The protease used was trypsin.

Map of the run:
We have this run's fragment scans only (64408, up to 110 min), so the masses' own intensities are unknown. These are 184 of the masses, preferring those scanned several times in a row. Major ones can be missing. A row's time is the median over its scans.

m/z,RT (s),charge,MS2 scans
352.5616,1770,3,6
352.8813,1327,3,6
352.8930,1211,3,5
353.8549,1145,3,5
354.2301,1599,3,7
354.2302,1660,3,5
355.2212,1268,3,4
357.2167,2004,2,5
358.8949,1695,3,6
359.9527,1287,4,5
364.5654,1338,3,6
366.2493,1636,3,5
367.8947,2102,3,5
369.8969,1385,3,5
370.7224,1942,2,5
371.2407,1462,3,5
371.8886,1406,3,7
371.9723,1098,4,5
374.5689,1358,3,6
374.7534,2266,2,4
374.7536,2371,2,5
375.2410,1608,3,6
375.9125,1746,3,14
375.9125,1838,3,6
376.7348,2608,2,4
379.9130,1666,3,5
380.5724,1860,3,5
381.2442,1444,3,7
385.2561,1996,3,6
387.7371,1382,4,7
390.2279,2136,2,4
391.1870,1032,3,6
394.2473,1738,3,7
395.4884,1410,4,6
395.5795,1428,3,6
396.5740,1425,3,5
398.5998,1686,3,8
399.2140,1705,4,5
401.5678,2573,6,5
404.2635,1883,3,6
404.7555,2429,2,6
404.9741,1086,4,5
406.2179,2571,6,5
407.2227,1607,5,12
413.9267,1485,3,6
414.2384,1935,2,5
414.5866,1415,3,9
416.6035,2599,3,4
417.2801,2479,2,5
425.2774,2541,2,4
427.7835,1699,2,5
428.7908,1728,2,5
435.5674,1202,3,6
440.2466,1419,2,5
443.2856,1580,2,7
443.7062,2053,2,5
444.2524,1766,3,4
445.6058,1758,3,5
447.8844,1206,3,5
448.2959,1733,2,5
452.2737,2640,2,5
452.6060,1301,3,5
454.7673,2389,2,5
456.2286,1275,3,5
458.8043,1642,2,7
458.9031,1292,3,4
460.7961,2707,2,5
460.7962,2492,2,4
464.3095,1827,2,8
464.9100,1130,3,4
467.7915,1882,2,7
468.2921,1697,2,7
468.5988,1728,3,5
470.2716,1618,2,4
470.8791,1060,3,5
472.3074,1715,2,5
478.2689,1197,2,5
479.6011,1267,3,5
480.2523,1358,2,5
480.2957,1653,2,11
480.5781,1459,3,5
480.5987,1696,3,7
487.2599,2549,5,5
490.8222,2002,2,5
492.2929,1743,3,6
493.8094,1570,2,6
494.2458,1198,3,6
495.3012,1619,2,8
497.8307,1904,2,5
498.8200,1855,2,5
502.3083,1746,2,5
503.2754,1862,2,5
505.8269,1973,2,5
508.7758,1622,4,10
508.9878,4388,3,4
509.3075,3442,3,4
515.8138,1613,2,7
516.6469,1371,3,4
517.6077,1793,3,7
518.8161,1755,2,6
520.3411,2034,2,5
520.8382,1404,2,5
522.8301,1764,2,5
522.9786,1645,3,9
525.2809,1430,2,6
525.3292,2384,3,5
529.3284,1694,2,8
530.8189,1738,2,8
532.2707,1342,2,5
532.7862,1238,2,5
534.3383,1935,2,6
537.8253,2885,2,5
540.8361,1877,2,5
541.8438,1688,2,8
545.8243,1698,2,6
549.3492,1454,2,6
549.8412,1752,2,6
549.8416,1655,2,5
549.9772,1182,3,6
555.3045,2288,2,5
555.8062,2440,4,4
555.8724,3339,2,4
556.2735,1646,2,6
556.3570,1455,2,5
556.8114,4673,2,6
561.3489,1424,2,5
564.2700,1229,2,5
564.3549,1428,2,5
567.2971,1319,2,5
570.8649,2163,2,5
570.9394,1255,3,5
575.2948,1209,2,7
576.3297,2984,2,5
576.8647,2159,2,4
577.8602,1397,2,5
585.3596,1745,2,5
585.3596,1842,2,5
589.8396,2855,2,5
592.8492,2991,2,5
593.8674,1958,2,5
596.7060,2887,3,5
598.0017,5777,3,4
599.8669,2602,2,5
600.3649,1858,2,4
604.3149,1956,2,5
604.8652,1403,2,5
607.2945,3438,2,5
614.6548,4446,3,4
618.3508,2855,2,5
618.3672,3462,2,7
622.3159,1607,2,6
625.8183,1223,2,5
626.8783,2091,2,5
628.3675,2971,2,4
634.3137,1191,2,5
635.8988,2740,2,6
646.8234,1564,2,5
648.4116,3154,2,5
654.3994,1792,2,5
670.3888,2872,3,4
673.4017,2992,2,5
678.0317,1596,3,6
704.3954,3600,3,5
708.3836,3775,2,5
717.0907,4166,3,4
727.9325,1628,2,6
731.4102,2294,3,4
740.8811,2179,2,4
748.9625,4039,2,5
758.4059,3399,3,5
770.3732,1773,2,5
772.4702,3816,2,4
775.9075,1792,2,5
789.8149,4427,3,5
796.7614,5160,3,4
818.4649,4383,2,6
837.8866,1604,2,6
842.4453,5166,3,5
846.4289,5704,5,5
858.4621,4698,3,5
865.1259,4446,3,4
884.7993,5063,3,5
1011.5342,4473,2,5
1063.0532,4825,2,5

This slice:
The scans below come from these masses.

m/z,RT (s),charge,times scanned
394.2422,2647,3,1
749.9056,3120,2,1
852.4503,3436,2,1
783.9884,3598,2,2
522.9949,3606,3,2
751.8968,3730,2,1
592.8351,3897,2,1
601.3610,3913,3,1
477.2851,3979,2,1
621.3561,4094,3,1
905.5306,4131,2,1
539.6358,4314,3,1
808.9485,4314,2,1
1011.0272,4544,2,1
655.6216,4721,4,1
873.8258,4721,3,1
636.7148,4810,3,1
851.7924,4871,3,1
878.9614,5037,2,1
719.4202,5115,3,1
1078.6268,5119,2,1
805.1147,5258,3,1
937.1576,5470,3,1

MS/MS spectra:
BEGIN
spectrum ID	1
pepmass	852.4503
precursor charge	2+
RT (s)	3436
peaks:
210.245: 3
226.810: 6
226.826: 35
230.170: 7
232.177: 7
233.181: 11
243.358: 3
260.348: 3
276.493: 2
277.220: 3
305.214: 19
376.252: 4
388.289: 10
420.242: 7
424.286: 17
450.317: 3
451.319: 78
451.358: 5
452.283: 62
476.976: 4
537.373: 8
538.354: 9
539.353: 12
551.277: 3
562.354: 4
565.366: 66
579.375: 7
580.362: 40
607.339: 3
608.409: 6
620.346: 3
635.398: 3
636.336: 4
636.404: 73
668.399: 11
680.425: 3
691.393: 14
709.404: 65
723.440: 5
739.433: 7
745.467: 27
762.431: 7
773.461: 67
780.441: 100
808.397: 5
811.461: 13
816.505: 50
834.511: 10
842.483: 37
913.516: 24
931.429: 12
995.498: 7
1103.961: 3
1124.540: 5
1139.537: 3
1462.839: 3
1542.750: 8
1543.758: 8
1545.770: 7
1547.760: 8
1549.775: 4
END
Putative peptide: [TMTpro]-FLAHC[Trioxidation]AEEK[TMTpro], 90%
Fragment ions:
whole tag: 305.214
a1: 424.286
y1: 451.319
b1: 452.283
a2: 537.373
y2-H2O: 562.354
b2: 565.366
y2: 580.362
a3: 608.409
b3: 636.404
y3-H2O: 691.393
y3: 709.404
a4: 745.467
y4-H2O: 762.431
b4: 773.461
y4: 780.441
y5: 931.429
b6: 995.498
b7: 1124.540
y7: 1139.537

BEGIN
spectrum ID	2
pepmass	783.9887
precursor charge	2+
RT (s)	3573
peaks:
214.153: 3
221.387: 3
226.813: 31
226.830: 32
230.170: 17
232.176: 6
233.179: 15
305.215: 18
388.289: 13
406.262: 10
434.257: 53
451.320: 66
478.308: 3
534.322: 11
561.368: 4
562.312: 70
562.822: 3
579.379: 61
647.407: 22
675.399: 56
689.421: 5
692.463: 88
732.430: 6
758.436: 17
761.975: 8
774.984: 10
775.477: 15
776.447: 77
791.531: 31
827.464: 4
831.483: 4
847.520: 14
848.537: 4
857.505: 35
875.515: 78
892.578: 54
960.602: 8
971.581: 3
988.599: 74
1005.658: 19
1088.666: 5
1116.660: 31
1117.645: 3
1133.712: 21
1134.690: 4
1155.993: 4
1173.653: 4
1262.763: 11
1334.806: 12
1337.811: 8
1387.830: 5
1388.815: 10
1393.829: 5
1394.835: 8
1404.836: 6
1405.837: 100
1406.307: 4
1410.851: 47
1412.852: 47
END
Putative peptide: [TMTpro]-EQITVIQK[TMTpro], 99%
Fragment ions:
whole tag: 305.215
a1: 406.262
b1: 434.257
y1: 451.320
a2: 534.322
y2-H2O: 561.368
b2: 562.312
y2: 579.379
a3: 647.407
b3: 675.399
y3: 692.463
b4-H2O: 758.436
prec-H2O++: 774.984
prec-NH3++: 775.477
b4: 776.447
y4: 791.531
a5: 847.520
b5-H2O: 857.505
b5: 875.515
y5: 892.578
a6: 960.602
b6-NH3: 971.581
b6: 988.599
y6: 1005.658
a7: 1088.666
b7: 1116.660
y7: 1133.712

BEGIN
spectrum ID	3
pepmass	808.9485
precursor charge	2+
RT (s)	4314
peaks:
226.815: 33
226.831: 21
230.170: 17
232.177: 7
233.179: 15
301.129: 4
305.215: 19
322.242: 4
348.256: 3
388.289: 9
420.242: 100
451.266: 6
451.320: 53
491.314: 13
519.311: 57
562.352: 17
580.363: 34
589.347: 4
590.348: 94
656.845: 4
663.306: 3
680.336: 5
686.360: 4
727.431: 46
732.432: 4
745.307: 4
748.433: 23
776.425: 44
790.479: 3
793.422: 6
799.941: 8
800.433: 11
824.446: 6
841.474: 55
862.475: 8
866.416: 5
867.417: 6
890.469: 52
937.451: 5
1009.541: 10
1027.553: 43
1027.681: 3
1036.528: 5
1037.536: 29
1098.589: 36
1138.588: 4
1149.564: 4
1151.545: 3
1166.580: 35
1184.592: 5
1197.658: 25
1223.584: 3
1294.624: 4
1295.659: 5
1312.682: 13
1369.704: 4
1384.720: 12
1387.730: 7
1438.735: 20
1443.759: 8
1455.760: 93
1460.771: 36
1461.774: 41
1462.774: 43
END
Putative peptide: [TMTpro]-DVAWNFEK[TMTpro], 99%
Fragment ions:
int. WN: 301.129
whole tag: 305.215
b1: 420.242
y1: 451.320
a2: 491.314
b2: 519.311
a3: 562.352
y2: 580.363
b3: 590.348
y3: 727.431
a4: 748.433
b4: 776.425
prec-H2O++: 799.941
prec-NH3++: 800.433
y4-NH3: 824.446
y4: 841.474
a5: 862.475
b5: 890.469
y5-H2O: 1009.541
y5: 1027.553
b6: 1037.536
y6: 1098.589
a7: 1138.588
b7: 1166.580
y7: 1197.658

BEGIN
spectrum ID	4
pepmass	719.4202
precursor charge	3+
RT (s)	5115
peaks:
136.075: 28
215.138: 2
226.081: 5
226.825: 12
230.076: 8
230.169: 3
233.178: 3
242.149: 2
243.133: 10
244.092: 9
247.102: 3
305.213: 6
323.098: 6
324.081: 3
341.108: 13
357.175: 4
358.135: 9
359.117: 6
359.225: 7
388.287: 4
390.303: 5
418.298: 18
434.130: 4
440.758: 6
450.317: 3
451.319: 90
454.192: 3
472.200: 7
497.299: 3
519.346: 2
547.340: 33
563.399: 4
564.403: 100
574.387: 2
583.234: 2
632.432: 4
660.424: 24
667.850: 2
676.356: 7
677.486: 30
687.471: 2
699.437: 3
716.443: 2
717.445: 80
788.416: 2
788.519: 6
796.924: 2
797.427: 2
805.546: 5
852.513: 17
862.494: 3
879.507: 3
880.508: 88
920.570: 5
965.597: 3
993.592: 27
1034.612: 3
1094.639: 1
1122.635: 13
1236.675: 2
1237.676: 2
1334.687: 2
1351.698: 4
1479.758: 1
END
Putative peptide: [TMTpro]-IEIGYLENDQLLK[TMTpro], 99%
Fragment ions:
immonium Y: 136.075
int. EI-CO: 215.138
int. EN-H2O: 226.081
int. ND: 230.076
int. QL: 242.149
int. EI: 243.133
int. EN: 244.092
whole tag: 305.213
int. END-H2O: 341.108
int. LEN: 357.175
int. NDQ: 358.135
int. END: 359.117
a1: 390.303
b1: 418.298
y1: 451.319
int. LEND: 472.200
a2: 519.346
b2: 547.340
y2: 564.403
a3: 632.432
b3: 660.424
y3: 677.486
b4-H2O: 699.437
b4: 717.445
y4-NH3: 788.519
y4: 805.546
a5: 852.513
b5-H2O: 862.494
b5: 880.508
y5: 920.570
a6: 965.597
b6: 993.592
y6: 1034.612
a7: 1094.639
b7: 1122.635
b8: 1236.675
b8 iso1: 1237.676
b9-NH3: 1334.687
b9: 1351.698
b10: 1479.758

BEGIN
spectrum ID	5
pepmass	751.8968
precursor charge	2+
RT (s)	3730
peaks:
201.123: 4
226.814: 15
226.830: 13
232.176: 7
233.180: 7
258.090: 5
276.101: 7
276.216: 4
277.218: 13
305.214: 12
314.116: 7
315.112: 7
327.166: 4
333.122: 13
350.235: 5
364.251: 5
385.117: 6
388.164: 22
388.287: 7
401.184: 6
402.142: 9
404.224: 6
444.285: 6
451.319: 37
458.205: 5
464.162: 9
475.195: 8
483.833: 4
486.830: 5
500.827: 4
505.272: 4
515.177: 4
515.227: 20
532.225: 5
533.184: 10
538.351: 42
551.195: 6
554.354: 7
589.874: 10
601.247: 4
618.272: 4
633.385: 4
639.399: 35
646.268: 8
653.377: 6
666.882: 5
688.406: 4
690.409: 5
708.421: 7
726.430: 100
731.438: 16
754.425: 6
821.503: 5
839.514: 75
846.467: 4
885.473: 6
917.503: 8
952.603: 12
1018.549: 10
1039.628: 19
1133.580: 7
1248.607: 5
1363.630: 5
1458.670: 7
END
Putative peptide: SGMGMSIISTSK[TMTpro], 99%
Fragment ions:
int. SI: 201.123
b3-H2O: 258.090
b3: 276.101
whole tag: 305.214
b4-H2O: 315.112
b4: 333.122
y1: 451.319
b5: 464.162
b6-H2O: 533.184
y2: 538.351
b6: 551.195
y3: 639.399
b7-H2O: 646.268
y4-H2O: 708.421
y4: 726.430
y5-H2O: 821.503
y5: 839.514
y6: 952.603
y7: 1039.628

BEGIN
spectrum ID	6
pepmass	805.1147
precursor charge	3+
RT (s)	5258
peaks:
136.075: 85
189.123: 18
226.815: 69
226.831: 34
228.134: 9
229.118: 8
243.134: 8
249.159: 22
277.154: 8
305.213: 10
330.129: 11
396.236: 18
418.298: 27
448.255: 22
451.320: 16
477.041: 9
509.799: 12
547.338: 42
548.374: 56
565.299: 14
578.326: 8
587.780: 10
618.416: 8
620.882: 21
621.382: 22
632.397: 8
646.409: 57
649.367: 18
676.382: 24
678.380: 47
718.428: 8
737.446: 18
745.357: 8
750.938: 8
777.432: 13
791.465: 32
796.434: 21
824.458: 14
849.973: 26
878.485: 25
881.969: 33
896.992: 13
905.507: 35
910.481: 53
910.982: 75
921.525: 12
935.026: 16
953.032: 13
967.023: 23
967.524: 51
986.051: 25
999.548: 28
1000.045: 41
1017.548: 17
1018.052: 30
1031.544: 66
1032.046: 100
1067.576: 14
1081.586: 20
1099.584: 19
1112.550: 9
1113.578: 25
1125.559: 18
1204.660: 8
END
Putative peptide: [TMTpro]-C[Carbamidomethyl]IAFVDDLALVESQPK[TMTpro], 90%
Fragment ions:
whole tag: 305.213
y1: 451.320
y2: 548.374
b2: 578.326
b3: 649.367
b4: 796.434
b7: 1125.559

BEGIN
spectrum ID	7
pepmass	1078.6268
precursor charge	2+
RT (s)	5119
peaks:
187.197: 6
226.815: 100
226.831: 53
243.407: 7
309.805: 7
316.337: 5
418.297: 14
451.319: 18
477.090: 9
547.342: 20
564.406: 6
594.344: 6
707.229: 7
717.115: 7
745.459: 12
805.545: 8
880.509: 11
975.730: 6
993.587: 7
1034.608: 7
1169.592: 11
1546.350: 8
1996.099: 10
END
The same neutral mass as scan 4, in a different charge state and at about the same time. Shared peaks include that scan's b1, b2, b5, b6, y1, y2, y4 and y6.
Putative peptide: [TMTpro]-IEIGYLENDQLLK[TMTpro], 99%
Fragment ions:
b1: 418.297
y1: 451.319
b2: 547.342
y2: 564.406
y4: 805.545
b5: 880.509
b6: 993.587
y6: 1034.608

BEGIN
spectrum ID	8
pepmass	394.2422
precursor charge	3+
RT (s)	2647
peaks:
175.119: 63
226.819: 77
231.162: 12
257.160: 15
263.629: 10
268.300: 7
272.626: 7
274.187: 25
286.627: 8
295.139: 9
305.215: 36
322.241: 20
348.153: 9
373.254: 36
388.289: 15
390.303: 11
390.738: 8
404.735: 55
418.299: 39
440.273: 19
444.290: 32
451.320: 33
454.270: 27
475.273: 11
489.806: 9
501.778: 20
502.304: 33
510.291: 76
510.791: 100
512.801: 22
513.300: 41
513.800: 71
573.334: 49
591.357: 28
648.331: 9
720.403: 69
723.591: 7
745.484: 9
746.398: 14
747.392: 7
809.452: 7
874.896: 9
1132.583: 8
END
Putative peptide: [TMTpro]-RFAEVVR, 99%
Fragment ions:
y1: 175.119
b1++: 231.162
y2-NH3: 257.160
y2: 274.187
whole tag: 305.215
int. FAE: 348.153
y3: 373.254
b4++: 404.735
b5++: 454.270
y5: 573.334
b2-NH3: 591.357
y6: 720.403

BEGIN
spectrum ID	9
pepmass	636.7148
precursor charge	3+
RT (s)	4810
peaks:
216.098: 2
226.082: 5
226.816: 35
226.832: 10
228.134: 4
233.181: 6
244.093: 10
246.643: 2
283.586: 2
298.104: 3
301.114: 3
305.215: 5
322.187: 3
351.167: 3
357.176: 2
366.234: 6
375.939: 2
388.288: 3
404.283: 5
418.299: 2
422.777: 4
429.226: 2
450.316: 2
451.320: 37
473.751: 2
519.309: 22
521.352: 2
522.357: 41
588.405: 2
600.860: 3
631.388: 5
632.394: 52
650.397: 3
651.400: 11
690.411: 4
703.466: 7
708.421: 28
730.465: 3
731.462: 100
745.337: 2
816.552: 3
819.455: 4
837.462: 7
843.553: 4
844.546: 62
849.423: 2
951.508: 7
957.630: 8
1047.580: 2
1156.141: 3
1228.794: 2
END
Putative peptide: [TMTpro]-VDLVLINEGEAK[TMTpro], 99%
Fragment ions:
int. NE-CO: 216.098
int. NE-H2O: 226.082
int. IN: 228.134
int. NE: 244.093
int. NEG: 301.114
whole tag: 305.215
int. INE: 357.176
b1: 404.283
y1: 451.320
b2: 519.309
y2: 522.357
b3: 632.394
y3: 651.400
y4-H2O: 690.411
a4: 703.466
y4: 708.421
b4: 731.462
a5: 816.552
y5-H2O: 819.455
y5: 837.462
b5: 844.546
y6: 951.508
b6: 957.630

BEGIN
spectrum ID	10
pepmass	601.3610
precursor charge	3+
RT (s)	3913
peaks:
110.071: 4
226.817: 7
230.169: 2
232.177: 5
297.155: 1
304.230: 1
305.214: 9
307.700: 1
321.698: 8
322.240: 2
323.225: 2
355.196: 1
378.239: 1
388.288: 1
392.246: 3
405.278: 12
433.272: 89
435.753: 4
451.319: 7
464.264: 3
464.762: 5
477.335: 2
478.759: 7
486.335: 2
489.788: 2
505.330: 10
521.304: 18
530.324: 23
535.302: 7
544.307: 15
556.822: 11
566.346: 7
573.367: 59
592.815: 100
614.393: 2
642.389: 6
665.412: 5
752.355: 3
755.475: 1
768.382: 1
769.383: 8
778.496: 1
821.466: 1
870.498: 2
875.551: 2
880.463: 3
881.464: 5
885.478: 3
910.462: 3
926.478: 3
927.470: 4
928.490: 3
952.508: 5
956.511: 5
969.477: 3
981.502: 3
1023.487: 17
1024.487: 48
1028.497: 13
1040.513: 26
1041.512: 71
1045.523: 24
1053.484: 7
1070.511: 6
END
Putative peptide: [TMTpro]-SLHLN[Deamidated]GPIVDK[TMTpro], 85%
Fragment ions:
immonium H: 110.071
whole tag: 305.214
b3++: 321.698
b4++: 378.239
b1: 392.246
b5++: 435.753
y1: 451.319
b6++: 464.264
a2: 477.335
b2: 505.330
y2: 566.346
a3: 614.393
b3: 642.389
y3: 665.412
b4: 755.475
y4: 778.496
b5: 870.498
y5: 875.551

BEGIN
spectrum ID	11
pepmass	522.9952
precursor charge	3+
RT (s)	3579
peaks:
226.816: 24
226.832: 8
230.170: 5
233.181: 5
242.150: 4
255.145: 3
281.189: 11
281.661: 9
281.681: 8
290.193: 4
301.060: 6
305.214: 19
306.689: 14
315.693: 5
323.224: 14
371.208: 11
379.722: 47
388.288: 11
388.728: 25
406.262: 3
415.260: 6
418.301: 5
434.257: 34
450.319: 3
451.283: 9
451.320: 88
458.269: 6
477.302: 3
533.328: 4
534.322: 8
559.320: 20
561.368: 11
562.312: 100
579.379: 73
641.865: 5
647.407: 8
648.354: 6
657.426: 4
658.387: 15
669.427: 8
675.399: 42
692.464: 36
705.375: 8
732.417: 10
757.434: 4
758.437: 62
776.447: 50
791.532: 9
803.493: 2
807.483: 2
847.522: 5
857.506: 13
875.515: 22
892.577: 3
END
Same neutral mass as scan 2, in a different charge state and at about the same time. Recurring here: that scan's b3, b4, b5, y1, y2, y3, y4 and y5.
Putative peptide: [TMTpro]-EQITVIQK[TMTpro], 99%
Fragment ions:
int. QI: 242.150
y2-NH3++: 281.681
y2++: 290.193
whole tag: 305.214
a1: 406.262
b1: 434.257
y1: 451.320
a2: 534.322
y2-H2O: 561.368
b2: 562.312
y2: 579.379
a3: 647.407
b3: 675.399
y3: 692.464
b4-H2O: 758.437
b4: 776.447
y4: 791.532
a5: 847.522
b5-H2O: 857.506
b5: 875.515
y5: 892.577

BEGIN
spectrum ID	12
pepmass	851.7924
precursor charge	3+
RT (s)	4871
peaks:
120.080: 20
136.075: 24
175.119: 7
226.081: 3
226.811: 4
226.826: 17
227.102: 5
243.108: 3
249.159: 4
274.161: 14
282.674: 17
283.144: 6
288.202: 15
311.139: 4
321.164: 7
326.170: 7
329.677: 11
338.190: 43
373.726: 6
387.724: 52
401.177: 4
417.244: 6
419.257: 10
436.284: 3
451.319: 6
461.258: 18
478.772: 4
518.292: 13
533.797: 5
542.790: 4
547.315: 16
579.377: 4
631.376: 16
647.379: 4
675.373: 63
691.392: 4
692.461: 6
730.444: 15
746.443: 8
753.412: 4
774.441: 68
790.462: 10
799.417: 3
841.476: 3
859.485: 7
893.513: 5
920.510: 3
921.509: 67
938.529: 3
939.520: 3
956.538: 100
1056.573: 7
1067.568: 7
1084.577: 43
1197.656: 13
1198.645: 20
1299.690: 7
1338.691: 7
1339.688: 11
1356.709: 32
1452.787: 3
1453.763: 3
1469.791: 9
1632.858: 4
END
Putative peptide: [TMTpro]-NQQVFYIGTNQPEVLTEIR, 99%
Fragment ions:
immonium F: 120.080
immonium Y: 136.075
y1: 175.119
int. PE: 227.102
int. NQ: 243.108
int. FY-CO: 283.144
y2: 288.202
int. FY: 311.139
int. PEV: 326.170
int. GTNQ: 401.177
y3: 417.244
b1: 419.257
y8++: 478.772
y4: 518.292
y9-H2O++: 533.797
b2: 547.315
y5: 631.376
a3: 647.379
b3: 675.373
y6: 730.444
a4: 746.443
b4: 774.441
y7-H2O: 841.476
y7: 859.485
a5: 893.513
b5: 921.509
y8-H2O: 938.529
y8-NH3: 939.520
y8: 956.538
a6: 1056.573
b6: 1084.577
b7: 1197.656
y10: 1198.645
y11: 1299.690
b9-NH3: 1338.691
y12-NH3: 1339.688
y12: 1356.709
y14: 1632.858

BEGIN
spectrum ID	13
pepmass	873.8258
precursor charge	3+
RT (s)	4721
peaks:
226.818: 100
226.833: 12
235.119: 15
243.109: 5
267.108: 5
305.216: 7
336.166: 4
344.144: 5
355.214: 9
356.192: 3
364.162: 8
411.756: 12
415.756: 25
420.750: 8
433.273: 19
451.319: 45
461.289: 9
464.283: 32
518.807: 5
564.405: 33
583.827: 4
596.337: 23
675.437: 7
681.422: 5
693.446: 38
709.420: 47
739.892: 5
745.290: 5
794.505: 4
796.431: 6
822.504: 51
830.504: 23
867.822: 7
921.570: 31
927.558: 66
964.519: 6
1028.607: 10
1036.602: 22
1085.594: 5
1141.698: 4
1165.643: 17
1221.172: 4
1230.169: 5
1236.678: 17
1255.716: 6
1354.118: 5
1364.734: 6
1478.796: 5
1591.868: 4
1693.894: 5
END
Putative peptide: [TMTpro]-QYLIVDEAQNLTPHEIK[TMTpro], 99%
Fragment ions:
int. PH: 235.119
int. QN: 243.109
int. HE: 267.108
whole tag: 305.216
int. TPH: 336.166
int. VDE: 344.144
int. QNL: 356.192
int. PHE: 364.162
y4++: 415.756
b1: 433.273
y1: 451.319
y5++: 464.283
y2: 564.405
b2: 596.337
y3-H2O: 675.437
a3: 681.422
y3: 693.446
b3: 709.420
a4: 794.505
b4: 822.504
y4: 830.504
prec-H2O+++: 867.822
b5: 921.570
y5: 927.558
y6: 1028.607
b6: 1036.602
y16-NH3++: 1085.594
y7: 1141.698
b7: 1165.643
b8: 1236.678
b9: 1364.734
b11: 1591.868

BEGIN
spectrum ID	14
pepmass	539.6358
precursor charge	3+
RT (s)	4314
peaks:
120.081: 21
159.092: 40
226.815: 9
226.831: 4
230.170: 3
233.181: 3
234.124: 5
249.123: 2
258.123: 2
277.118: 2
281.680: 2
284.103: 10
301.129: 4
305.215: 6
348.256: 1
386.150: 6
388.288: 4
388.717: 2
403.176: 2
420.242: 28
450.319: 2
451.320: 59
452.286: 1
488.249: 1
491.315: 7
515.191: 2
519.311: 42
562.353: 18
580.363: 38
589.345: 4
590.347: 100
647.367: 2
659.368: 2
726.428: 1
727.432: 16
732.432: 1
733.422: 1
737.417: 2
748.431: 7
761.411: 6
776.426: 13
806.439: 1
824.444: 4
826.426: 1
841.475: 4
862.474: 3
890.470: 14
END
Same neutral mass as scan 3, at another charge and at about the same time. Recurring here: that scan's b2, b3, b4, b5, y1, y2, y3 and y4.
Putative peptide: [TMTpro]-DVAWNFEK[TMTpro], 99%
Fragment ions:
immonium F: 120.081
immonium W: 159.092
int. FE-CO: 249.123
int. AW: 258.123
int. FE: 277.118
y2-H2O++: 281.680
int. WN: 301.129
whole tag: 305.215
b1: 420.242
y1: 451.320
a2: 491.315
b2: 519.311
a3: 562.353
y2: 580.363
b3: 590.347
y3: 727.432
a4: 748.431
b4: 776.426
y4-NH3: 824.444
y4: 841.475
a5: 862.474
b5: 890.470

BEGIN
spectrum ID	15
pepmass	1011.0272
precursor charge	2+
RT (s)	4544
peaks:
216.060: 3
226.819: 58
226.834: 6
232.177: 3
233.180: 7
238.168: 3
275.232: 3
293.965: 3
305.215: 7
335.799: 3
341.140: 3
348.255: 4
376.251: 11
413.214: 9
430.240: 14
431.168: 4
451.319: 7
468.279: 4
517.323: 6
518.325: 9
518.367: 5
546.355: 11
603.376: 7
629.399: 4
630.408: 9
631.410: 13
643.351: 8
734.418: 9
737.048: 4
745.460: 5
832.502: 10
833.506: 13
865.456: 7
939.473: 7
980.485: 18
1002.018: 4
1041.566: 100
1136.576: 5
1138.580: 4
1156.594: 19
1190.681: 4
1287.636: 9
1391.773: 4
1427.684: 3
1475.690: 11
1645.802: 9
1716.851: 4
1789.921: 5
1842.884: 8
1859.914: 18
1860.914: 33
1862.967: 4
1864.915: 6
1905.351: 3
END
Putative peptide: [TMTpro]-AGLGMMDGVLENVPSAR, 99%
Fragment ions:
whole tag: 305.215
a1: 348.255
b1: 376.251
y4-NH3: 413.214
y4: 430.240
b3: 546.355
b4: 603.376
y6: 643.351
b5: 734.418
b6: 865.456
b7: 980.485
prec-H2O++: 1002.018
y10: 1041.566
b9: 1136.576
y11-H2O: 1138.580
y11: 1156.594
y12: 1287.636
y14: 1475.690
y16: 1645.802

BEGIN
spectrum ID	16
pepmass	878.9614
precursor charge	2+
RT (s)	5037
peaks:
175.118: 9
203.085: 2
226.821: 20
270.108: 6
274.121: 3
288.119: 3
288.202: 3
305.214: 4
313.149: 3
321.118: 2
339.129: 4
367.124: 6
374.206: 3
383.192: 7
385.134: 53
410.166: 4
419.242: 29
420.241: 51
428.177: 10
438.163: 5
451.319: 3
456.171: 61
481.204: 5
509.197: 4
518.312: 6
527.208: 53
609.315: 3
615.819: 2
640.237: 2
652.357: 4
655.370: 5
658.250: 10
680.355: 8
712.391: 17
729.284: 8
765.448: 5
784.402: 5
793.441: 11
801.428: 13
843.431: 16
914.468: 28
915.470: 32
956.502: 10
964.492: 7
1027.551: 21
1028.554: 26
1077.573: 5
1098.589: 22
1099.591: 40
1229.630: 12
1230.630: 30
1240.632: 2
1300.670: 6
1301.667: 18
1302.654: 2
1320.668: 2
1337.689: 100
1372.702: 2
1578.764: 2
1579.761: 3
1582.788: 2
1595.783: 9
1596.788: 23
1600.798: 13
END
Putative peptide: [TMTpro]-DPYLYPGLDIMR, 90%
Fragment ions:
y1: 175.118
whole tag: 305.214
int. PYL: 374.206
int. PGLD: 383.192
y3: 419.242
b1: 420.241
a3: 652.357
b3: 680.355
a4: 765.448
y7-NH3: 784.402
b4: 793.441
y7: 801.428
b5: 956.502
y8: 964.492
y9: 1077.573
y10: 1240.632
b9-H2O: 1320.668
y11: 1337.689

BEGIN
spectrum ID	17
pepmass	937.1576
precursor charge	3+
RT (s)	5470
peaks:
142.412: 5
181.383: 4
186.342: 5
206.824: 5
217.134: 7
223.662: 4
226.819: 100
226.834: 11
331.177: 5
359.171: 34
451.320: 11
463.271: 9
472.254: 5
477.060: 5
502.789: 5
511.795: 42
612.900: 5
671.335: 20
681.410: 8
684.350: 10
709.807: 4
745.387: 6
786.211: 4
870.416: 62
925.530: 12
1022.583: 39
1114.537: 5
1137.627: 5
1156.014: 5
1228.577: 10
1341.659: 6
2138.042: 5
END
Putative peptide: [TMTpro]-SYEGEPFNIIFADPPFTEK[TMTpro], 99%
Fragment ions:
int. PFN: 359.171
y1: 451.320
y5++: 463.271
int. PFNI: 472.254
y6-H2O++: 502.789
y6++: 511.795
y3: 681.410
b3: 684.350
b5: 870.416
y5: 925.530
y6: 1022.583
b7: 1114.537
b8: 1228.577
b9: 1341.659

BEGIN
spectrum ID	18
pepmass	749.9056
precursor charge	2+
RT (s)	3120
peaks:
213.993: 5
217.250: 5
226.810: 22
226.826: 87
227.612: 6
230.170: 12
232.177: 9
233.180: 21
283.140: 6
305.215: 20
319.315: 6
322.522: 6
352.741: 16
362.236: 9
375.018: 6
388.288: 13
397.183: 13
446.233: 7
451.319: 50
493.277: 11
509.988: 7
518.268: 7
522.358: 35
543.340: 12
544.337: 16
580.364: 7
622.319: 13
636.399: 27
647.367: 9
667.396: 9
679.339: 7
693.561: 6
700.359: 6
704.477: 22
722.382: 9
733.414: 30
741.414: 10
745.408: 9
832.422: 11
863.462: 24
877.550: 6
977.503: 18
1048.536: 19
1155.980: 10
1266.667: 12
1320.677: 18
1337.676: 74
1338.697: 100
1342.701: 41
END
Putative peptide: no reliable match
A peptide near this m/z would explain some peaks: [TMTpro]-GMEGAINAK[TMTpro] [z=2] - y1 451.319, b2 493.277, y2 522.358, b3 622.319, y3 636.399, b4 679.339, b6 863.462, b7 977.503, b8 1048.536

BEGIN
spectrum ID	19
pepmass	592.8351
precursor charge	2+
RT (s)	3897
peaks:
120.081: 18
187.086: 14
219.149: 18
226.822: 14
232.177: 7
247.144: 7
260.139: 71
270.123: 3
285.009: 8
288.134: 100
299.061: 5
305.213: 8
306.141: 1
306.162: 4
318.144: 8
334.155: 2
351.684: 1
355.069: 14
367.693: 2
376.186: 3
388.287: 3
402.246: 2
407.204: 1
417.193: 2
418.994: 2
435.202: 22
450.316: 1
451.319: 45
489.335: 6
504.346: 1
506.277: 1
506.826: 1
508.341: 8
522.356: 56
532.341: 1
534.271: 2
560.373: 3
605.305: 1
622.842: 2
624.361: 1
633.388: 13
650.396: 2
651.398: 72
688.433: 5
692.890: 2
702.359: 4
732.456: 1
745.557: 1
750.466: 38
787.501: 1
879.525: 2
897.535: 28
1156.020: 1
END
Putative peptide: TWFVEAK[TMTpro], 99%
Fragment ions:
immonium F: 120.081
int. FV-CO: 219.149
int. FV: 247.144
a2: 260.139
b2-H2O: 270.123
b2: 288.134
whole tag: 305.213
int. WF-CO: 306.162
int. WF: 334.155
int. FVE: 376.186
a3: 407.204
b3-H2O: 417.193
b3: 435.202
y1: 451.319
y2-H2O: 504.346
a4: 506.277
y2: 522.356
b4: 534.271
y3-H2O: 633.388
y3: 651.398
y4-H2O: 732.456
y4: 750.466
y5-H2O: 879.525
y5: 897.535

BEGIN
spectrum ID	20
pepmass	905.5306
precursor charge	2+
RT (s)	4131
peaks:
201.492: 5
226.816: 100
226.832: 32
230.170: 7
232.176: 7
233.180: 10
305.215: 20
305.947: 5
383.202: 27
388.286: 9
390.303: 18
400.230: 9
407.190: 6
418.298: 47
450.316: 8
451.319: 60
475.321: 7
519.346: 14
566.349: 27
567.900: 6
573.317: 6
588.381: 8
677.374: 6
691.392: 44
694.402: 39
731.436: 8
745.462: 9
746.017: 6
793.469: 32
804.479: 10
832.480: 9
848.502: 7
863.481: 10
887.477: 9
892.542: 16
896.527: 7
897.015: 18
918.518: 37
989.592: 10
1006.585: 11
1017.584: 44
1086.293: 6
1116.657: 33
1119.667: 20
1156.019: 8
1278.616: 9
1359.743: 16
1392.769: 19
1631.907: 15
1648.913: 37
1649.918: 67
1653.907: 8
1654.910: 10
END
Putative peptide: [TMTpro]-LTGDLNVVQDK[TMTpro], 99%
Fragment ions:
whole tag: 305.215
a1: 390.303
b1: 418.298
y1: 451.319
b2: 519.346
y2: 566.349
y3-NH3: 677.374
b4: 691.392
y3: 694.402
y4: 793.469
b5: 804.479
y5: 892.542
prec-H2O++: 896.527
prec-NH3++: 897.015
b6: 918.518
a7: 989.592
y6: 1006.585
b7: 1017.584
b8: 1116.657
y7: 1119.667
b10: 1359.743
y10: 1392.769

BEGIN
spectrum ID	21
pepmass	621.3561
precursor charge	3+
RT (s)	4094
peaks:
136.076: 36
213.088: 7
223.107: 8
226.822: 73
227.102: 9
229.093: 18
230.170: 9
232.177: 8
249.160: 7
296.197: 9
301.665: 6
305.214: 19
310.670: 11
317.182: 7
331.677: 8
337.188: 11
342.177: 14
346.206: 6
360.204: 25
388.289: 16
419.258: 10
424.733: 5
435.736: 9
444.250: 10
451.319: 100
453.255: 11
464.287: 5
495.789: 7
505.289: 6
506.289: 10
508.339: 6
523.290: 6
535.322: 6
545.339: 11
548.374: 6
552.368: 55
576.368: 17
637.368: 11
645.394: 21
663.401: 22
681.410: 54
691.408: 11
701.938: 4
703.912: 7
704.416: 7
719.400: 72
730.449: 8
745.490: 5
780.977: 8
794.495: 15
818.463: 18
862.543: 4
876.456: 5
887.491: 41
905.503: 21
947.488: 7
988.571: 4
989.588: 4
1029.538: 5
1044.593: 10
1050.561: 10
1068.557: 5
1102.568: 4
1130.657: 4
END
Putative peptide: [TMTpro]-NSNVVSYIETK[TMTpro], 99%
Fragment ions:
immonium Y: 136.076
whole tag: 305.214
b1: 419.258
y1: 451.319
b2: 506.289
y2: 552.368
y3-H2O: 663.401
y3: 681.410
a4: 691.408
b4: 719.400
y4: 794.495
b5: 818.463
b6-H2O: 887.491
b6: 905.503
y6: 1044.593
b7-H2O: 1050.561
b7: 1068.557

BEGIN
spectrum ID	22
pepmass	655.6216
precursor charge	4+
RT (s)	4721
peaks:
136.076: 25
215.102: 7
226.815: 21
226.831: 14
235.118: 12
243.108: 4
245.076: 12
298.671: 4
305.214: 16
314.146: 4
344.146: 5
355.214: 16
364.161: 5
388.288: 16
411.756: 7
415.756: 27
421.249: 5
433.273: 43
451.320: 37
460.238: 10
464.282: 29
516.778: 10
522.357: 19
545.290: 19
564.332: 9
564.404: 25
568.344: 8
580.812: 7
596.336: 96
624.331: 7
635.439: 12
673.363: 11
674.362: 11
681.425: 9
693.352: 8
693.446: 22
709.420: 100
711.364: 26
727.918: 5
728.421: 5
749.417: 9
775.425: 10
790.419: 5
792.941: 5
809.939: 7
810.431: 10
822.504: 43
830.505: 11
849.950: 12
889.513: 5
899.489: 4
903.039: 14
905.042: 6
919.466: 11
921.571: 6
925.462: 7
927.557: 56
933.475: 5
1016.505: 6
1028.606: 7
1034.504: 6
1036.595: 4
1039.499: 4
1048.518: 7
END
Same neutral mass as scan 13, in a different charge state and at about the same time. The peaks in common include that scan's y1, y2, y3, y4, y4++, y5, y5++ and y6.
Putative peptide: [TMTpro]-QYLIVDEAQNLTPHEIK[TMTpro], 99%
Fragment ions:
immonium Y: 136.076
int. VD: 215.102
int. PH: 235.118
int. QN: 243.108
int. DE: 245.076
whole tag: 305.214
int. AQN: 314.146
int. VDE: 344.146
int. PHE: 364.161
y4++: 415.756
b1: 433.273
y1: 451.320
y5++: 464.282
y2: 564.404
a2: 568.344
b2: 596.336
a3: 681.425
y3: 693.446
b3: 709.420
y10++: 727.918
y10++ iso1: 728.421
b4: 822.504
y4: 830.505
y12++: 849.950
y13++: 899.489
b5: 921.571
y5: 927.557
y6: 1028.606
b6: 1036.595

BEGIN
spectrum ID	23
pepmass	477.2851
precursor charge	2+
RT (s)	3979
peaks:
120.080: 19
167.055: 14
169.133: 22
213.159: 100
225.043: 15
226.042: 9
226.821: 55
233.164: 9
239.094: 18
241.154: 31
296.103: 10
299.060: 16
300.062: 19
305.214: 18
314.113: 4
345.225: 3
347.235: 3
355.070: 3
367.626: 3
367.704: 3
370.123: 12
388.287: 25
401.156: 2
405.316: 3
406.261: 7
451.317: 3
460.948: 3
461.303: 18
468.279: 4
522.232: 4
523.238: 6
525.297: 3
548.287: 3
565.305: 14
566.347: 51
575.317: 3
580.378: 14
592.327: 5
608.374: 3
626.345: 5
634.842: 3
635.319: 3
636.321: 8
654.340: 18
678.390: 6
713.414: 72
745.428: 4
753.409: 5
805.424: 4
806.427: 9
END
Putative peptide: unknown

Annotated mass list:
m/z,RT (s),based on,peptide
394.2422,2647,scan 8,[TMTpro]-RFAEVVR
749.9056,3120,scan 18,unknown
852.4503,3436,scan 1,[TMTpro]-FLAHC[Trioxidation]AEEK[TMTpro]
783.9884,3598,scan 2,[TMTpro]-EQITVIQK[TMTpro]
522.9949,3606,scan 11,[TMTpro]-EQITVIQK[TMTpro]
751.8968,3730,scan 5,SGMGMSIISTSK[TMTpro]
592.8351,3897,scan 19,TWFVEAK[TMTpro]
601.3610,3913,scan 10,[TMTpro]-SLHLN[Deamidated]GPIVDK[TMTpro]
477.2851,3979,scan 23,unknown
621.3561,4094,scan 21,[TMTpro]-NSNVVSYIETK[TMTpro]
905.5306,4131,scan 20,[TMTpro]-LTGDLNVVQDK[TMTpro]
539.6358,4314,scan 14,[TMTpro]-DVAWNFEK[TMTpro]
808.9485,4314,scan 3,[TMTpro]-DVAWNFEK[TMTpro]
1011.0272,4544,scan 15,[TMTpro]-AGLGMMDGVLENVPSAR
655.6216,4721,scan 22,[TMTpro]-QYLIVDEAQNLTPHEIK[TMTpro]
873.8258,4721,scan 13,[TMTpro]-QYLIVDEAQNLTPHEIK[TMTpro]
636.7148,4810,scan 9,[TMTpro]-VDLVLINEGEAK[TMTpro]
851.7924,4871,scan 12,[TMTpro]-NQQVFYIGTNQPEVLTEIR
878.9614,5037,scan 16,[TMTpro]-DPYLYPGLDIMR
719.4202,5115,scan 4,[TMTpro]-IEIGYLENDQLLK[TMTpro]
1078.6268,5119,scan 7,[TMTpro]-IEIGYLENDQLLK[TMTpro]
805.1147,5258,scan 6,[TMTpro]-C[Carbamidomethyl]IAFVDDLALVESQPK[TMTpro]
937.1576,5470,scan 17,[TMTpro]-SYEGEPFNIIFADPPFTEK[TMTpro]